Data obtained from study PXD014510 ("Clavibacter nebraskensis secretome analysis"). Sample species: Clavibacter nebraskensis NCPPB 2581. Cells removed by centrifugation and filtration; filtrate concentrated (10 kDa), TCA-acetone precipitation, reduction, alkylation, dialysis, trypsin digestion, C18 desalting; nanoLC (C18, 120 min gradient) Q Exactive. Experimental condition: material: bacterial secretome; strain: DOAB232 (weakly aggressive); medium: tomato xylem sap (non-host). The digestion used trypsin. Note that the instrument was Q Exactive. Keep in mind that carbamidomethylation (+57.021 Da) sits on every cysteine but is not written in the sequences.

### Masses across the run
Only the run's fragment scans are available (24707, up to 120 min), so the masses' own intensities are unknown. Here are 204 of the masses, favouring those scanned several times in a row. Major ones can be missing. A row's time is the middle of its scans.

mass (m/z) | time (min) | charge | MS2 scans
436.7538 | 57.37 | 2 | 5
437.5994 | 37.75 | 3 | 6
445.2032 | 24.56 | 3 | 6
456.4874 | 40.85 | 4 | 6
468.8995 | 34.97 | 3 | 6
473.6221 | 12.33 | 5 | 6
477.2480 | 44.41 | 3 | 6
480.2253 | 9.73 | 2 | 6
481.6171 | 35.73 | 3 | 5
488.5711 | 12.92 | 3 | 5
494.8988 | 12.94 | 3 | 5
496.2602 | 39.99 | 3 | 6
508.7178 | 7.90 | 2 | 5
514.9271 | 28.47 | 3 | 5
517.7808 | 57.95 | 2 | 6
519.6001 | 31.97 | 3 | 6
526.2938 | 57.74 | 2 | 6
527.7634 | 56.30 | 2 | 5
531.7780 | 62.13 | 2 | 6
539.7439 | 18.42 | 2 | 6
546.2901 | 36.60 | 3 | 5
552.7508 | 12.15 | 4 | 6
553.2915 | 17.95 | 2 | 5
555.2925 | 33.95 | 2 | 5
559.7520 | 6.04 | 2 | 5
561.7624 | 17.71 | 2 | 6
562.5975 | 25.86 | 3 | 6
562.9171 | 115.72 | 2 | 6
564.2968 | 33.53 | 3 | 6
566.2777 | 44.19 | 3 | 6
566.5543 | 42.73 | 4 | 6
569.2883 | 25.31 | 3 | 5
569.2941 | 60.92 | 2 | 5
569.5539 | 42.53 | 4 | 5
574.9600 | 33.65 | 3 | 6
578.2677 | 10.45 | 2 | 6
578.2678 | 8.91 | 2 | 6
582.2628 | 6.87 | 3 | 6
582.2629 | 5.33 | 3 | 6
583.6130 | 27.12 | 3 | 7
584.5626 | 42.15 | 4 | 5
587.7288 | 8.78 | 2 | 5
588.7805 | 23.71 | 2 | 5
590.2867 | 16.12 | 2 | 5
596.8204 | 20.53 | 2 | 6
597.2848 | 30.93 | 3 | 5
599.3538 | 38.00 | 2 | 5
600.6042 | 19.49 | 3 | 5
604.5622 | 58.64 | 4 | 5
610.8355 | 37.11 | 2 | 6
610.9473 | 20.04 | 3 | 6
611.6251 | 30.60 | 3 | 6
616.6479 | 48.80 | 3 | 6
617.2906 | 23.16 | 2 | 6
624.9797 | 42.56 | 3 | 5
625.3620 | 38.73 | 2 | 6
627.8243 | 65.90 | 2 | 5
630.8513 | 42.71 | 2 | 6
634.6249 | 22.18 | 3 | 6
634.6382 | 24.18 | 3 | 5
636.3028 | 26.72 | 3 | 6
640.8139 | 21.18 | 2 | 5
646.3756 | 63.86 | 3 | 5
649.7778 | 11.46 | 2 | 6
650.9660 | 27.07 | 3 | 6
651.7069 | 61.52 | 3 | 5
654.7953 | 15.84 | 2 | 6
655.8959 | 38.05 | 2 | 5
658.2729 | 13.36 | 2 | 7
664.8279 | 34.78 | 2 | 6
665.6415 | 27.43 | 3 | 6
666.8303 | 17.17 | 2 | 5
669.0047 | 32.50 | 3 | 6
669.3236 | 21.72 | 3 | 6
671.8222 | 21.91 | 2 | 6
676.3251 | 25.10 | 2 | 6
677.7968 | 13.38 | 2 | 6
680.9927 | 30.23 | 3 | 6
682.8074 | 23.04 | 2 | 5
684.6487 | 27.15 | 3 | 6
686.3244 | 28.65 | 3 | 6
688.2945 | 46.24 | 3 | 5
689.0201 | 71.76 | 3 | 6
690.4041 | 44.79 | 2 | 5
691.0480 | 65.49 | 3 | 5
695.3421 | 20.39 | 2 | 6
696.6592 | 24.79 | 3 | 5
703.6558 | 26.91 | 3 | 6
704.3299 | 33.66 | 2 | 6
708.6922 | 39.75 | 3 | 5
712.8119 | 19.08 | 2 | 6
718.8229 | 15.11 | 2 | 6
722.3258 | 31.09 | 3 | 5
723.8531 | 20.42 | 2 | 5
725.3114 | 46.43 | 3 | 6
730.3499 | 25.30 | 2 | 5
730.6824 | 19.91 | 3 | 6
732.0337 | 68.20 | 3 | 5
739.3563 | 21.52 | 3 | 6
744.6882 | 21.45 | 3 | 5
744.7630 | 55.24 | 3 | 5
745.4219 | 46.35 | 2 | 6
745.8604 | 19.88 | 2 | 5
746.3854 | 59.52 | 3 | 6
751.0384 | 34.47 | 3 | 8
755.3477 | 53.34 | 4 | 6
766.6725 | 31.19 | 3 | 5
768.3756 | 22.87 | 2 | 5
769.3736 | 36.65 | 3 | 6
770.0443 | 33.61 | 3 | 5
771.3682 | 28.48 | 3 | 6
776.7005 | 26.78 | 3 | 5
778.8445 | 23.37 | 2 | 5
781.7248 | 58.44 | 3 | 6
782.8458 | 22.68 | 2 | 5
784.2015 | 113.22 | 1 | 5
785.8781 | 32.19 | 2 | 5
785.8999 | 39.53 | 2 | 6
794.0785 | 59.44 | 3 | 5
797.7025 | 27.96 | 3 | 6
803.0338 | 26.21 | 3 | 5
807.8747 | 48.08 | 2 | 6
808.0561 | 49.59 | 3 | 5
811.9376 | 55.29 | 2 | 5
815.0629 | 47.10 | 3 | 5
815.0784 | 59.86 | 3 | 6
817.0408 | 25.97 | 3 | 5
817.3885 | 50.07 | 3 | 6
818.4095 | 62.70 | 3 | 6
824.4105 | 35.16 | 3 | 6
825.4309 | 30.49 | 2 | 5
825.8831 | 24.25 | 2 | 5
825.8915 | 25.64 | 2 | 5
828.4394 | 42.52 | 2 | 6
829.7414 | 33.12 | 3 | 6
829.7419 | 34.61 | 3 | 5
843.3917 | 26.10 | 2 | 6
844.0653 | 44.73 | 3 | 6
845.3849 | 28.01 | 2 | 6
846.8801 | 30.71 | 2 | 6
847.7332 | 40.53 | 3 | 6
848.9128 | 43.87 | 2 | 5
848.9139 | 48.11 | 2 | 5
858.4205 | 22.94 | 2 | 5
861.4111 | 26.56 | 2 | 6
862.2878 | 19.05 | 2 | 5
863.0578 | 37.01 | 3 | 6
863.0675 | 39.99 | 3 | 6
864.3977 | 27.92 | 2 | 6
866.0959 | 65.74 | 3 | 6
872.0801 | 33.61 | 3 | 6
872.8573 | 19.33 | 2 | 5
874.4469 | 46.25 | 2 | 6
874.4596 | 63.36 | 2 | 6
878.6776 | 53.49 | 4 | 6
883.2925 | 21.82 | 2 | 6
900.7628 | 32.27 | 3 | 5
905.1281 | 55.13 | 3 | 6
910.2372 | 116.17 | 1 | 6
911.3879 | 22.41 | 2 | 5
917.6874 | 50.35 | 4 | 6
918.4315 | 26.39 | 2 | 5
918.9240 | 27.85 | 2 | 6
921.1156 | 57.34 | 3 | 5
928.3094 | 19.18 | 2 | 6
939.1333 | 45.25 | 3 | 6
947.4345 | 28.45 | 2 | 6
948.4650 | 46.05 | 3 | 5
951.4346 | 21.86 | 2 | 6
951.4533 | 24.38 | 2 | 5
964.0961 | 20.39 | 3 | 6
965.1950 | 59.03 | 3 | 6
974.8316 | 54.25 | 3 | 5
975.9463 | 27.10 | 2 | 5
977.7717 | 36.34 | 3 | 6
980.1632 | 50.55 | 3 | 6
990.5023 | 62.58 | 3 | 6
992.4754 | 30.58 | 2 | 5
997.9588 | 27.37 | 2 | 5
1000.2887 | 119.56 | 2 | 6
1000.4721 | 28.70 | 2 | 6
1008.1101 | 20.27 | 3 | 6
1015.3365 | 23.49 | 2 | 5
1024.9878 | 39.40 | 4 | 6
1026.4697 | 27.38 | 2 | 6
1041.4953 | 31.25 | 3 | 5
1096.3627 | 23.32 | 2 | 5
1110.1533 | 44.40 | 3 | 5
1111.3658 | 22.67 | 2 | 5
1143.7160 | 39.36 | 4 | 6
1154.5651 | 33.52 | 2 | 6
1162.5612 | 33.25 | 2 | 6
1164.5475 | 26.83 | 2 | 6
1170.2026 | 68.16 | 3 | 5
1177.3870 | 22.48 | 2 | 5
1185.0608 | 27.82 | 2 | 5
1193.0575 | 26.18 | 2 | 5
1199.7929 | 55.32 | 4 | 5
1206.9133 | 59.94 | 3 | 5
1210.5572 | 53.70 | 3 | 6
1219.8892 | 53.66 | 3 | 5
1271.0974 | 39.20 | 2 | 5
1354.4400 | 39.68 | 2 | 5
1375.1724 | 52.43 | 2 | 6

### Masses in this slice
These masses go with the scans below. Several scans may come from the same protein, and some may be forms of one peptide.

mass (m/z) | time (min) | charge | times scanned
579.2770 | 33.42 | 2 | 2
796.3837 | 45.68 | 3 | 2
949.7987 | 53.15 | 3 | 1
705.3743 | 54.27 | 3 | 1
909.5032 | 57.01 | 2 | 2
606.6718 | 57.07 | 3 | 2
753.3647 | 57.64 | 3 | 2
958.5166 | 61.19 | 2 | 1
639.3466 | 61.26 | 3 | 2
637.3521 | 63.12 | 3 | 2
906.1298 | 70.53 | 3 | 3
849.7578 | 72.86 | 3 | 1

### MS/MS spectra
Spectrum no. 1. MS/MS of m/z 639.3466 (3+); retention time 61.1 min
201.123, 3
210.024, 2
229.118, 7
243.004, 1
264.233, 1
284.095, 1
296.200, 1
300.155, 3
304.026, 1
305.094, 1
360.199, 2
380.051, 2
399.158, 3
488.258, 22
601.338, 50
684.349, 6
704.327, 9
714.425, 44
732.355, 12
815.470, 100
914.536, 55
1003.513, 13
Fragment annotation:
| m/z | ion |
|---|---|
| 360.199 | y3 |
| 488.258 | y4 |
| 601.338 | y5 |
| 714.425 | y6 |
| 815.470 | y7 |
| 914.536 | y8 |
| 229.118 | b2 |
| 300.155 | b3 |
| 732.355 | b7 |
| 201.123 | a2 |
Proposed sequence: VEAVEGFAQAVTLLQQGR
Confidence: 0.99

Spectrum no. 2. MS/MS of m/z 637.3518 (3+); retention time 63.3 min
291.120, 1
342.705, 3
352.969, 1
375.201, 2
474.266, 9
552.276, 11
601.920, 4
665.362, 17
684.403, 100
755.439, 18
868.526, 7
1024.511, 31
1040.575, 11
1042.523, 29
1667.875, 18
Fragment annotation:
| m/z | ion |
|---|---|
| 375.201 | y3 |
| 474.266 | y4 |
| 684.403 | y6 |
| 342.705 | y6^2 |
| 755.439 | y7 |
| 868.526 | y8 |
| 552.276 | b5 |
| 665.362 | b6 |
| 1042.523 | b9 |
| 1024.511 | b9-H2O |
Proposed sequence: SVVHELFTEIAPLVAER
Confidence: 0.90

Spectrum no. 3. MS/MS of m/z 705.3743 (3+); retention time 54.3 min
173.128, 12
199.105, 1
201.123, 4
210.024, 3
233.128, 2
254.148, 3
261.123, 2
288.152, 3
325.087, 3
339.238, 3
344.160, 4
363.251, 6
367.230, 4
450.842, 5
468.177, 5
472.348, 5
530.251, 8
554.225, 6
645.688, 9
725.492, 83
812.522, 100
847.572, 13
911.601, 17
Fragment annotation:
| m/z | ion |
|---|---|
| 472.348 | y4 |
| 725.492 | y7 |
| 363.251 | y7^2 |
| 812.522 | y8 |
| 911.601 | y9 |
| 201.123 | b2 |
| 173.128 | a2 |
| 233.128 | internal-PY-CO |
| 254.148 | internal-PGV |
| 261.123 | internal-PY |
Proposed sequence: TVYDFSEPYTVSPGVIIVK
Confidence: 0.90

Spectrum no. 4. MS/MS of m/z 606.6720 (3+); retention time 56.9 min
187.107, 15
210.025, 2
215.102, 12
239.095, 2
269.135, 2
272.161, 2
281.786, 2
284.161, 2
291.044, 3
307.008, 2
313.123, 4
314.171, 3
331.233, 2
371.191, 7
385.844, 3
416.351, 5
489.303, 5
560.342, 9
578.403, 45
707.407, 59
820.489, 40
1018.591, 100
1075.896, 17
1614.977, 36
Fragment annotation:
| m/z | ion |
|---|---|
| 331.233 | y3 |
| 489.303 | y5 |
| 560.342 | y6 |
| 707.407 | y7 |
| 820.489 | y8 |
| 1018.591 | y10 |
| 215.102 | b2 |
| 314.171 | b3 |
| 371.191 | b4 |
| 272.161 | y6-NH3^2 |
| 187.107 | a2 |
Proposed sequence: DVVGITTNPTIFASALAK
Confidence: 0.99

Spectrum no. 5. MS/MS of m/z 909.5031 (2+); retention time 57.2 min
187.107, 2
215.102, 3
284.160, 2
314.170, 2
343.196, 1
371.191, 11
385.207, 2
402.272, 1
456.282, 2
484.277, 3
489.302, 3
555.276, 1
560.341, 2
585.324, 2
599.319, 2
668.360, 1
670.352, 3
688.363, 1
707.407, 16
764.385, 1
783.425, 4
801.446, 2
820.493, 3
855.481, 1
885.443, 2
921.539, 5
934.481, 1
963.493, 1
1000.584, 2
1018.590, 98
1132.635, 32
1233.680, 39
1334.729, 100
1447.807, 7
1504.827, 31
The same neutral mass as scan 4, at another charge and at about the same time. Recurring here: scan 4's b2, b3, b4, y5, y6, y7, y8 and y10.
Fragment annotation:
| m/z | ion |
|---|---|
| 402.272 | y4 |
| 489.302 | y5 |
| 560.341 | y6 |
| 707.407 | y7 |
| 820.493 | y8 |
| 921.539 | y9 |
| 1018.590 | y10 |
| 1132.635 | y11 |
| 1233.680 | y12 |
| 1334.729 | y13 |
| 1447.807 | y14 |
| 1504.827 | y15 |
| 215.102 | b2 |
| 314.170 | b3 |
| 371.191 | b4 |
| 484.277 | b5 |
| 585.324 | b6 |
| 1000.584 | y10-H2O |
| 668.360 | b7-H2O |
| 187.107 | a2 |
| 343.196 | a4 |
| 456.282 | a5 |
Proposed sequence: DVVGITTNPTIFASALAK
Confidence: 0.99

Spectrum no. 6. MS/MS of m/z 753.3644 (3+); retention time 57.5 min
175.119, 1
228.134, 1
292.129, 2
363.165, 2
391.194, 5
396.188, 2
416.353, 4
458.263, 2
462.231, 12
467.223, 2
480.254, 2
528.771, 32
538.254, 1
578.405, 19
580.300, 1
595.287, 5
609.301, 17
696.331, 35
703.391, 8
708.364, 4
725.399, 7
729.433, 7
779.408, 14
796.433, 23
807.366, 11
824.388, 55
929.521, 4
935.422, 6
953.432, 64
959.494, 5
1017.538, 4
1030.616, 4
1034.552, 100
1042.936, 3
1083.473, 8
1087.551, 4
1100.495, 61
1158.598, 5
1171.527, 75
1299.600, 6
Fragment annotation:
| m/z | ion |
|---|---|
| 175.119 | y1 |
| 391.194 | y3 |
| 462.231 | y4 |
| 609.301 | y5 |
| 696.331 | y6 |
| 824.388 | y7 |
| 953.432 | y8 |
| 1100.495 | y9 |
| 1171.527 | y10 |
| 1299.600 | y11 |
| 228.134 | b3 |
| 725.399 | b8 |
| 796.433 | b9 |
| 959.494 | b10 |
| 1087.551 | b11 |
| 1158.598 | b12 |
| 807.366 | y7-NH3 |
| 935.422 | y8-H2O |
| 1083.473 | y9-NH3 |
| 396.188 | b5-NH3 |
| 467.223 | b6-NH3 |
| 595.287 | b7-NH3 |
| 708.364 | b8-NH3 |
| 779.408 | b9-NH3 |
| 292.129 | internal-YQ |
| 363.165 | internal-AYQ |
Proposed sequence: AGVANAQLAYQAFEQSFASER
Confidence: 0.99

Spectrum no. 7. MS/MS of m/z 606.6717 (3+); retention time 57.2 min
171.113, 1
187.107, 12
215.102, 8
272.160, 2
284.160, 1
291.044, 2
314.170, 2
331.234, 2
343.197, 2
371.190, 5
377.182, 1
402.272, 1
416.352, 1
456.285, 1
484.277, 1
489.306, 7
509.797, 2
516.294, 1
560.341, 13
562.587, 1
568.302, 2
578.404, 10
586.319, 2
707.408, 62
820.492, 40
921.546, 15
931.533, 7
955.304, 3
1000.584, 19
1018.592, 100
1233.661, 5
Same precursor as scan 4 and at about the same time. Recurring here: scan 4's b3, b4, y3, y5, y6, y7, y8 and y10.
Fragment annotation:
| m/z | ion |
|---|---|
| 331.234 | y3 |
| 402.272 | y4 |
| 489.306 | y5 |
| 560.341 | y6 |
| 707.408 | y7 |
| 820.492 | y8 |
| 921.546 | y9 |
| 1018.592 | y10 |
| 509.797 | y10^2 |
| 1233.661 | y12 |
| 215.102 | b2 |
| 314.170 | b3 |
| 371.190 | b4 |
| 484.277 | b5 |
| 272.160 | y6-NH3^2 |
| 1000.584 | y10-H2O |
| 187.107 | a2 |
| 343.197 | a4 |
| 456.285 | a5 |
| 171.113 | internal-GI |
| 377.182 | internal-FASA |
Proposed sequence: DVVGITTNPTIFASALAK
Confidence: 0.99

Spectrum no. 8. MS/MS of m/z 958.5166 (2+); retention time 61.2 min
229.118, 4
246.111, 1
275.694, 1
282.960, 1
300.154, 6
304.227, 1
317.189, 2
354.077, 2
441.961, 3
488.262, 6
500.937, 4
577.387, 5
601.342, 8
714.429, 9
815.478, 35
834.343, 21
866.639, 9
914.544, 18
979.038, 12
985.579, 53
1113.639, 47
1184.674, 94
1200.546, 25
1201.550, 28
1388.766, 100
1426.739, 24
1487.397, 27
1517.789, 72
The same neutral mass as scan 1, at another charge and at about the same time. The peaks in common include that scan's b2, b3, y4, y5, y6, y7 and y8.
Fragment annotation:
| m/z | ion |
|---|---|
| 488.262 | y4 |
| 601.342 | y5 |
| 714.429 | y6 |
| 815.478 | y7 |
| 914.544 | y8 |
| 985.579 | y9 |
| 1113.639 | y10 |
| 1184.674 | y11 |
| 1388.766 | y13 |
| 1517.789 | y14 |
| 229.118 | b2 |
| 300.154 | b3 |
Proposed sequence: VEAVEGFAQAVTLLQQGR
Confidence: 0.99

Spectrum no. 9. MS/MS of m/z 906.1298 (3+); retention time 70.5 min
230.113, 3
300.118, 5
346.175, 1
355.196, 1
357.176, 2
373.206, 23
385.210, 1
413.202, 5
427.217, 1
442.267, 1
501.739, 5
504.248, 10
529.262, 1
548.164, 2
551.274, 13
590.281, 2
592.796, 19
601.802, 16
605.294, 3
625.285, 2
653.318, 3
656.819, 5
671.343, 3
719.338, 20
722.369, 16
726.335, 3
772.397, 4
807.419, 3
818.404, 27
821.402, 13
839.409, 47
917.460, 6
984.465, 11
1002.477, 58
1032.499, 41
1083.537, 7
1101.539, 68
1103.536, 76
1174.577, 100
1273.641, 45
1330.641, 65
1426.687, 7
Fragment annotation:
| m/z | ion |
|---|---|
| 373.206 | y3 |
| 504.248 | y4 |
| 605.294 | y5 |
| 719.338 | y6 |
| 818.404 | y7 |
| 917.460 | y8 |
| 1032.499 | y9 |
| 1103.536 | y10 |
| 1174.577 | y11 |
| 1273.641 | y12 |
| 300.118 | b3 |
| 413.202 | b4 |
| 625.285 | b6 |
| 726.335 | b7 |
| 839.409 | b8 |
| 1002.477 | b9 |
| 1101.539 | b10 |
| 1330.641 | b12 |
| 355.196 | y3-H2O |
| 821.402 | b8-H2O |
| 984.465 | b9-H2O |
| 1083.537 | b10-H2O |
| 1426.687 | b13-NH3 |
| 385.210 | a4 |
| 230.113 | internal-TQ |
| 357.176 | internal-VAAD |
| 427.217 | internal-LPDT |
| 442.267 | internal-VTQL |
| 590.281 | internal-PDTLY |
Proposed sequence: SPDLPDTLYVTQLVAADVVNTMPEK
Confidence: 0.90
Also possible: PSDLPDTLYVTQLVAADVVNTMPEK (0.05)

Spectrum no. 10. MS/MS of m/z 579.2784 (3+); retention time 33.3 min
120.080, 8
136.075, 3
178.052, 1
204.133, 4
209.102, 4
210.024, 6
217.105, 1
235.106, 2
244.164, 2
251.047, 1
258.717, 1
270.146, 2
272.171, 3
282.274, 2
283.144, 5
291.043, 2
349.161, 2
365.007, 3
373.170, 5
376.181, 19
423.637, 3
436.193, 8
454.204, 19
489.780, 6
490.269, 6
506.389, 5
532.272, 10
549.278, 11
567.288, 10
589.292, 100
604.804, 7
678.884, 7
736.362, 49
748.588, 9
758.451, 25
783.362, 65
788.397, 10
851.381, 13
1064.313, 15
Fragment annotation: -
Proposed sequence: unassigned

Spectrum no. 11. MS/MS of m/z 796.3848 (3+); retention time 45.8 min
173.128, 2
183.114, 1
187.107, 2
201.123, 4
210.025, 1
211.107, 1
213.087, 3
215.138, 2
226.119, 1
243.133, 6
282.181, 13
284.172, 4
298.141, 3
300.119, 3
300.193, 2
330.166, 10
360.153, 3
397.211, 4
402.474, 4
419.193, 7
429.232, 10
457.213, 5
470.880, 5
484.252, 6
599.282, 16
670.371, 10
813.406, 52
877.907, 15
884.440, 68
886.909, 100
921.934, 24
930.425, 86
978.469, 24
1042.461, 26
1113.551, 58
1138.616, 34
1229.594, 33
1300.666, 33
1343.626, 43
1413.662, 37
Fragment annotation:
| m/z | ion |
|---|---|
| 284.172 | y2 |
| 484.252 | y4 |
| 599.282 | y5 |
| 813.406 | y7 |
| 884.440 | y8 |
| 1113.551 | y10 |
| 1413.662 | y13 |
| 886.909 | y16^2 |
| 930.425 | y17^2 |
| 187.107 | b2 |
| 300.193 | b3 |
| 429.232 | b4 |
| 877.907 | y16-H2O^2 |
| 282.181 | b3-H2O |
| 173.128 | internal-SI-CO |
| 183.114 | internal-SI-H2O |
| 201.123 | internal-SI |
| 213.087 | internal-PD |
| 215.138 | internal-TI |
| 243.133 | internal-IE |
| 300.119 | internal-SPD |
| 330.166 | internal-SIE |
| 360.153 | internal-PDF |
Proposed sequence: VSIEVSPDFANDTQATIDEAHK
Confidence: 0.99

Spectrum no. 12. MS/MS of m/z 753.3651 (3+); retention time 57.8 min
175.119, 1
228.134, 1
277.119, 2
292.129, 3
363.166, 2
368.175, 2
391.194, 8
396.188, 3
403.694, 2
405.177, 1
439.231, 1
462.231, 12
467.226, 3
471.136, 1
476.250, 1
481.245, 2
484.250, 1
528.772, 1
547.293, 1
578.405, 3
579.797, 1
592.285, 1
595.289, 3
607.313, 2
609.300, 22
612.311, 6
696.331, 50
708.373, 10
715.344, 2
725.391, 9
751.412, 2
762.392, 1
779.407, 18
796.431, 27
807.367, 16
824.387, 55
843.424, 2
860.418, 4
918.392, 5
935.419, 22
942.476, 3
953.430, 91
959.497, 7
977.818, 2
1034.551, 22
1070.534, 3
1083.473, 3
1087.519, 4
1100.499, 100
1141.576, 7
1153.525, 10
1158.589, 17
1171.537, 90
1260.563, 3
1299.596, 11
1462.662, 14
Same precursor as scan 6 and at about the same time. Shared peaks include scan 6's y4, y5, y6, y7, y8, y9, y10 and y11.
Fragment annotation:
| m/z | ion |
|---|---|
| 175.119 | y1 |
| 391.194 | y3 |
| 462.231 | y4 |
| 609.300 | y5 |
| 696.331 | y6 |
| 824.387 | y7 |
| 953.430 | y8 |
| 1100.499 | y9 |
| 1171.537 | y10 |
| 1299.596 | y11 |
| 1462.662 | y12 |
| 228.134 | b3 |
| 484.250 | b6 |
| 612.311 | b7 |
| 725.391 | b8 |
| 796.431 | b9 |
| 959.497 | b10 |
| 1158.589 | b12 |
| 807.367 | y7-NH3 |
| 403.694 | y7-H2O^2 |
| 935.419 | y8-H2O |
| 1083.473 | y9-NH3 |
| 1153.525 | y10-H2O |
| 396.188 | b5-NH3 |
| 467.226 | b6-NH3 |
| 595.289 | b7-NH3 |
| 708.373 | b8-NH3 |
| 779.407 | b9-NH3 |
| 942.476 | b10-NH3 |
| 1070.534 | b11-NH3 |
| 277.119 | internal-FE |
| 292.129 | internal-YQ |
| 363.166 | internal-AYQ |
| 405.177 | internal-FEQ |
| 476.250 | internal-QLAY |
Proposed sequence: AGVANAQLAYQAFEQSFASER
Confidence: 0.99

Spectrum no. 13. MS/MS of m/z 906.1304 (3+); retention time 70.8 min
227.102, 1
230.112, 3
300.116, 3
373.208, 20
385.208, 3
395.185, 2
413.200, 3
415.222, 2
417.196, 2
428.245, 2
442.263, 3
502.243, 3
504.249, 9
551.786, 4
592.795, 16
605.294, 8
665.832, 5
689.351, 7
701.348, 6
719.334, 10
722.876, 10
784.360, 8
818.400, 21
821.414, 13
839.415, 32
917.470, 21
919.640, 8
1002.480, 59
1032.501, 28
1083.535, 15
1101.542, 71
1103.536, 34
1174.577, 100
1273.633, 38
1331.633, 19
The same precursor as scan 9 and at about the same time. Shared peaks include that scan's y5, y6, y7, y8, y9, y10, y11 and y12.
Fragment annotation:
| m/z | ion |
|---|---|
| 373.208 | y3 |
| 504.249 | y4 |
| 605.294 | y5 |
| 719.334 | y6 |
| 818.400 | y7 |
| 917.470 | y8 |
| 1032.501 | y9 |
| 1103.536 | y10 |
| 1174.577 | y11 |
| 1273.633 | y12 |
| 300.116 | b3 |
| 413.200 | b4 |
| 839.415 | b8 |
| 1002.480 | b9 |
| 1101.542 | b10 |
| 395.185 | b4-H2O |
| 821.414 | b8-H2O |
| 1083.535 | b10-H2O |
| 385.208 | a4 |
| 227.102 | internal-PE |
| 230.112 | internal-TQ |
| 442.263 | internal-VTQL |
| 689.351 | internal-PDTLYV |
Proposed sequence: SPDLPDTLYVTQLVAADVVNTMPEK
Confidence: 0.99

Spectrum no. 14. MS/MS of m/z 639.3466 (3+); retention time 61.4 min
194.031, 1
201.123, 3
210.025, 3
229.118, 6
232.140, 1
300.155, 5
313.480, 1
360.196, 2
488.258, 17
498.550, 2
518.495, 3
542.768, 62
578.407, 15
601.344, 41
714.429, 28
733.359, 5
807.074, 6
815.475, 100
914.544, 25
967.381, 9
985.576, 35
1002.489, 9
Same precursor as scan 1 and at about the same time. Recurring here: scan 1's b2, b3, y3, y4, y5, y6, y7 and y8.
Fragment annotation:
| m/z | ion |
|---|---|
| 232.140 | y2 |
| 360.196 | y3 |
| 488.258 | y4 |
| 601.344 | y5 |
| 714.429 | y6 |
| 815.475 | y7 |
| 914.544 | y8 |
| 985.576 | y9 |
| 229.118 | b2 |
| 300.155 | b3 |
| 1002.489 | b10 |
| 201.123 | a2 |
Proposed sequence: VEAVEGFAQAVTLLQQGR
Confidence: 0.99

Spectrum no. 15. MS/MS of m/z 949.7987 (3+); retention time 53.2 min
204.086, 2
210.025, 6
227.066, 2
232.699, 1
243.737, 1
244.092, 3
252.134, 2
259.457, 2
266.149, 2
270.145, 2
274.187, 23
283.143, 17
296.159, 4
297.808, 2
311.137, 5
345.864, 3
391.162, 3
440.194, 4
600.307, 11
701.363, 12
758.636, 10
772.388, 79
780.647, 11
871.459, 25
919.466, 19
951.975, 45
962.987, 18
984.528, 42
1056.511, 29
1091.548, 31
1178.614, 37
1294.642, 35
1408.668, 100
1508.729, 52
Fragment annotation:
| m/z | ion |
|---|---|
| 274.187 | y2 |
| 600.307 | y6 |
| 701.363 | y7 |
| 772.388 | y8 |
| 871.459 | y9 |
| 984.528 | y10 |
| 1178.614 | y12 |
| 1408.668 | y14 |
| 311.137 | b2 |
| 283.143 | a2 |
| 244.092 | internal-QD |
| 391.162 | internal-FQD |
Proposed sequence: YFQDLASVSSLEVDDGHLVATGPGDVR
Confidence: 0.90

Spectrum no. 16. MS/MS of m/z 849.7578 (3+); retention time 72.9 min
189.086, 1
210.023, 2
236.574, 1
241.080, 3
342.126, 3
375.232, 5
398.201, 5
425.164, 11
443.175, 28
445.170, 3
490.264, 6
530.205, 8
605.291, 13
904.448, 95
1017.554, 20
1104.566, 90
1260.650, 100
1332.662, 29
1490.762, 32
Fragment annotation:
| m/z | ion |
|---|---|
| 375.232 | y3 |
| 490.264 | y4 |
| 605.291 | y5 |
| 904.448 | y7 |
| 1017.554 | y8 |
| 1104.566 | y9 |
| 1260.650 | y11 |
| 241.080 | b2-H2O |
| 342.126 | b3-H2O |
| 443.175 | b4-H2O |
| 530.205 | b5-H2O |
| 189.086 | internal-TS |
| 398.201 | internal-PTAQ |
Proposed sequence: (+42.01)-TDTTSPTAQLSAAGVSIWLDDLSR
Confidence: 0.90

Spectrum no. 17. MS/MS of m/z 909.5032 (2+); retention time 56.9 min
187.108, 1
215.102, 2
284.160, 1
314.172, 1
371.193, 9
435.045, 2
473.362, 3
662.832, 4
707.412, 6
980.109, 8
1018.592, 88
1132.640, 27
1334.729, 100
The same precursor as scan 5 and at about the same time. Shared peaks include scan 5's b2, b3, b4, y7, y10, y11 and y13.
Fragment annotation:
| m/z | ion |
|---|---|
| 707.412 | y7 |
| 1018.592 | y10 |
| 1132.640 | y11 |
| 1334.729 | y13 |
| 215.102 | b2 |
| 314.172 | b3 |
| 371.193 | b4 |
| 187.108 | a2 |
Proposed sequence: DVVGITTNPTIFASALAK
Confidence: 0.90

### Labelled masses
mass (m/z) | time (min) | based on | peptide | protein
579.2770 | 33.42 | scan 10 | unknown | -
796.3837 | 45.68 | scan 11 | VSIEVSPDFANDTQATIDEAHK | tal
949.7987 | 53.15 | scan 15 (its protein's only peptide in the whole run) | YFQDLASVSSLEVDDGHLVATGPGDVR | Secreted protein (A0AAI8ZI29) (rests on one peptide)
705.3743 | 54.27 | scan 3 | TVYDFSEPYTVSPGVIIVK | Polar amino acid ABC transporter,substrate-binding protein (A0AAI8ZK58)
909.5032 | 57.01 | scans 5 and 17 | DVVGITTNPTIFASALAK | tal
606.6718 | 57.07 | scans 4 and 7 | DVVGITTNPTIFASALAK | tal
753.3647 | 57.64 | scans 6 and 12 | AGVANAQLAYQAFEQSFASER | tal
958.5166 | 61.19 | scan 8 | VEAVEGFAQAVTLLQQGR | Polar amino acid ABC transporter,substrate-binding protein (A0AAI8ZK58)
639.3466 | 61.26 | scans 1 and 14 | VEAVEGFAQAVTLLQQGR | Polar amino acid ABC transporter,substrate-binding protein (A0AAI8ZK58)
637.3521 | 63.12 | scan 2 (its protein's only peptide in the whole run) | SVVHELFTEIAPLVAER | rplQ (rests on one peptide)
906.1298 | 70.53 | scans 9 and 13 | SPDLPDTLYVTQLVAADVVNTMPEK | tal
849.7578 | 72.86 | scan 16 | (+42.01)-TDTTSPTAQLSAAGVSIWLDDLSR | tal

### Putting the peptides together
- Scans 1, 3, 8 and 14: 2 peptides of Polar amino acid ABC transporter,substrate-binding protein (CMN_02584, A0AAI8ZK58). These scans cover residues 134-152 and 188-205 of its 282 residues.
- Scans 4, 5, 6, 7, 9, 11, 12, 13, 16 and 17: 5 peptides of Transaldolase (tal, A0AAI8ZIP7). These scans cover residues 2-25, 41-58, 109-130, 233-253 and 276-300 of its 371 residues.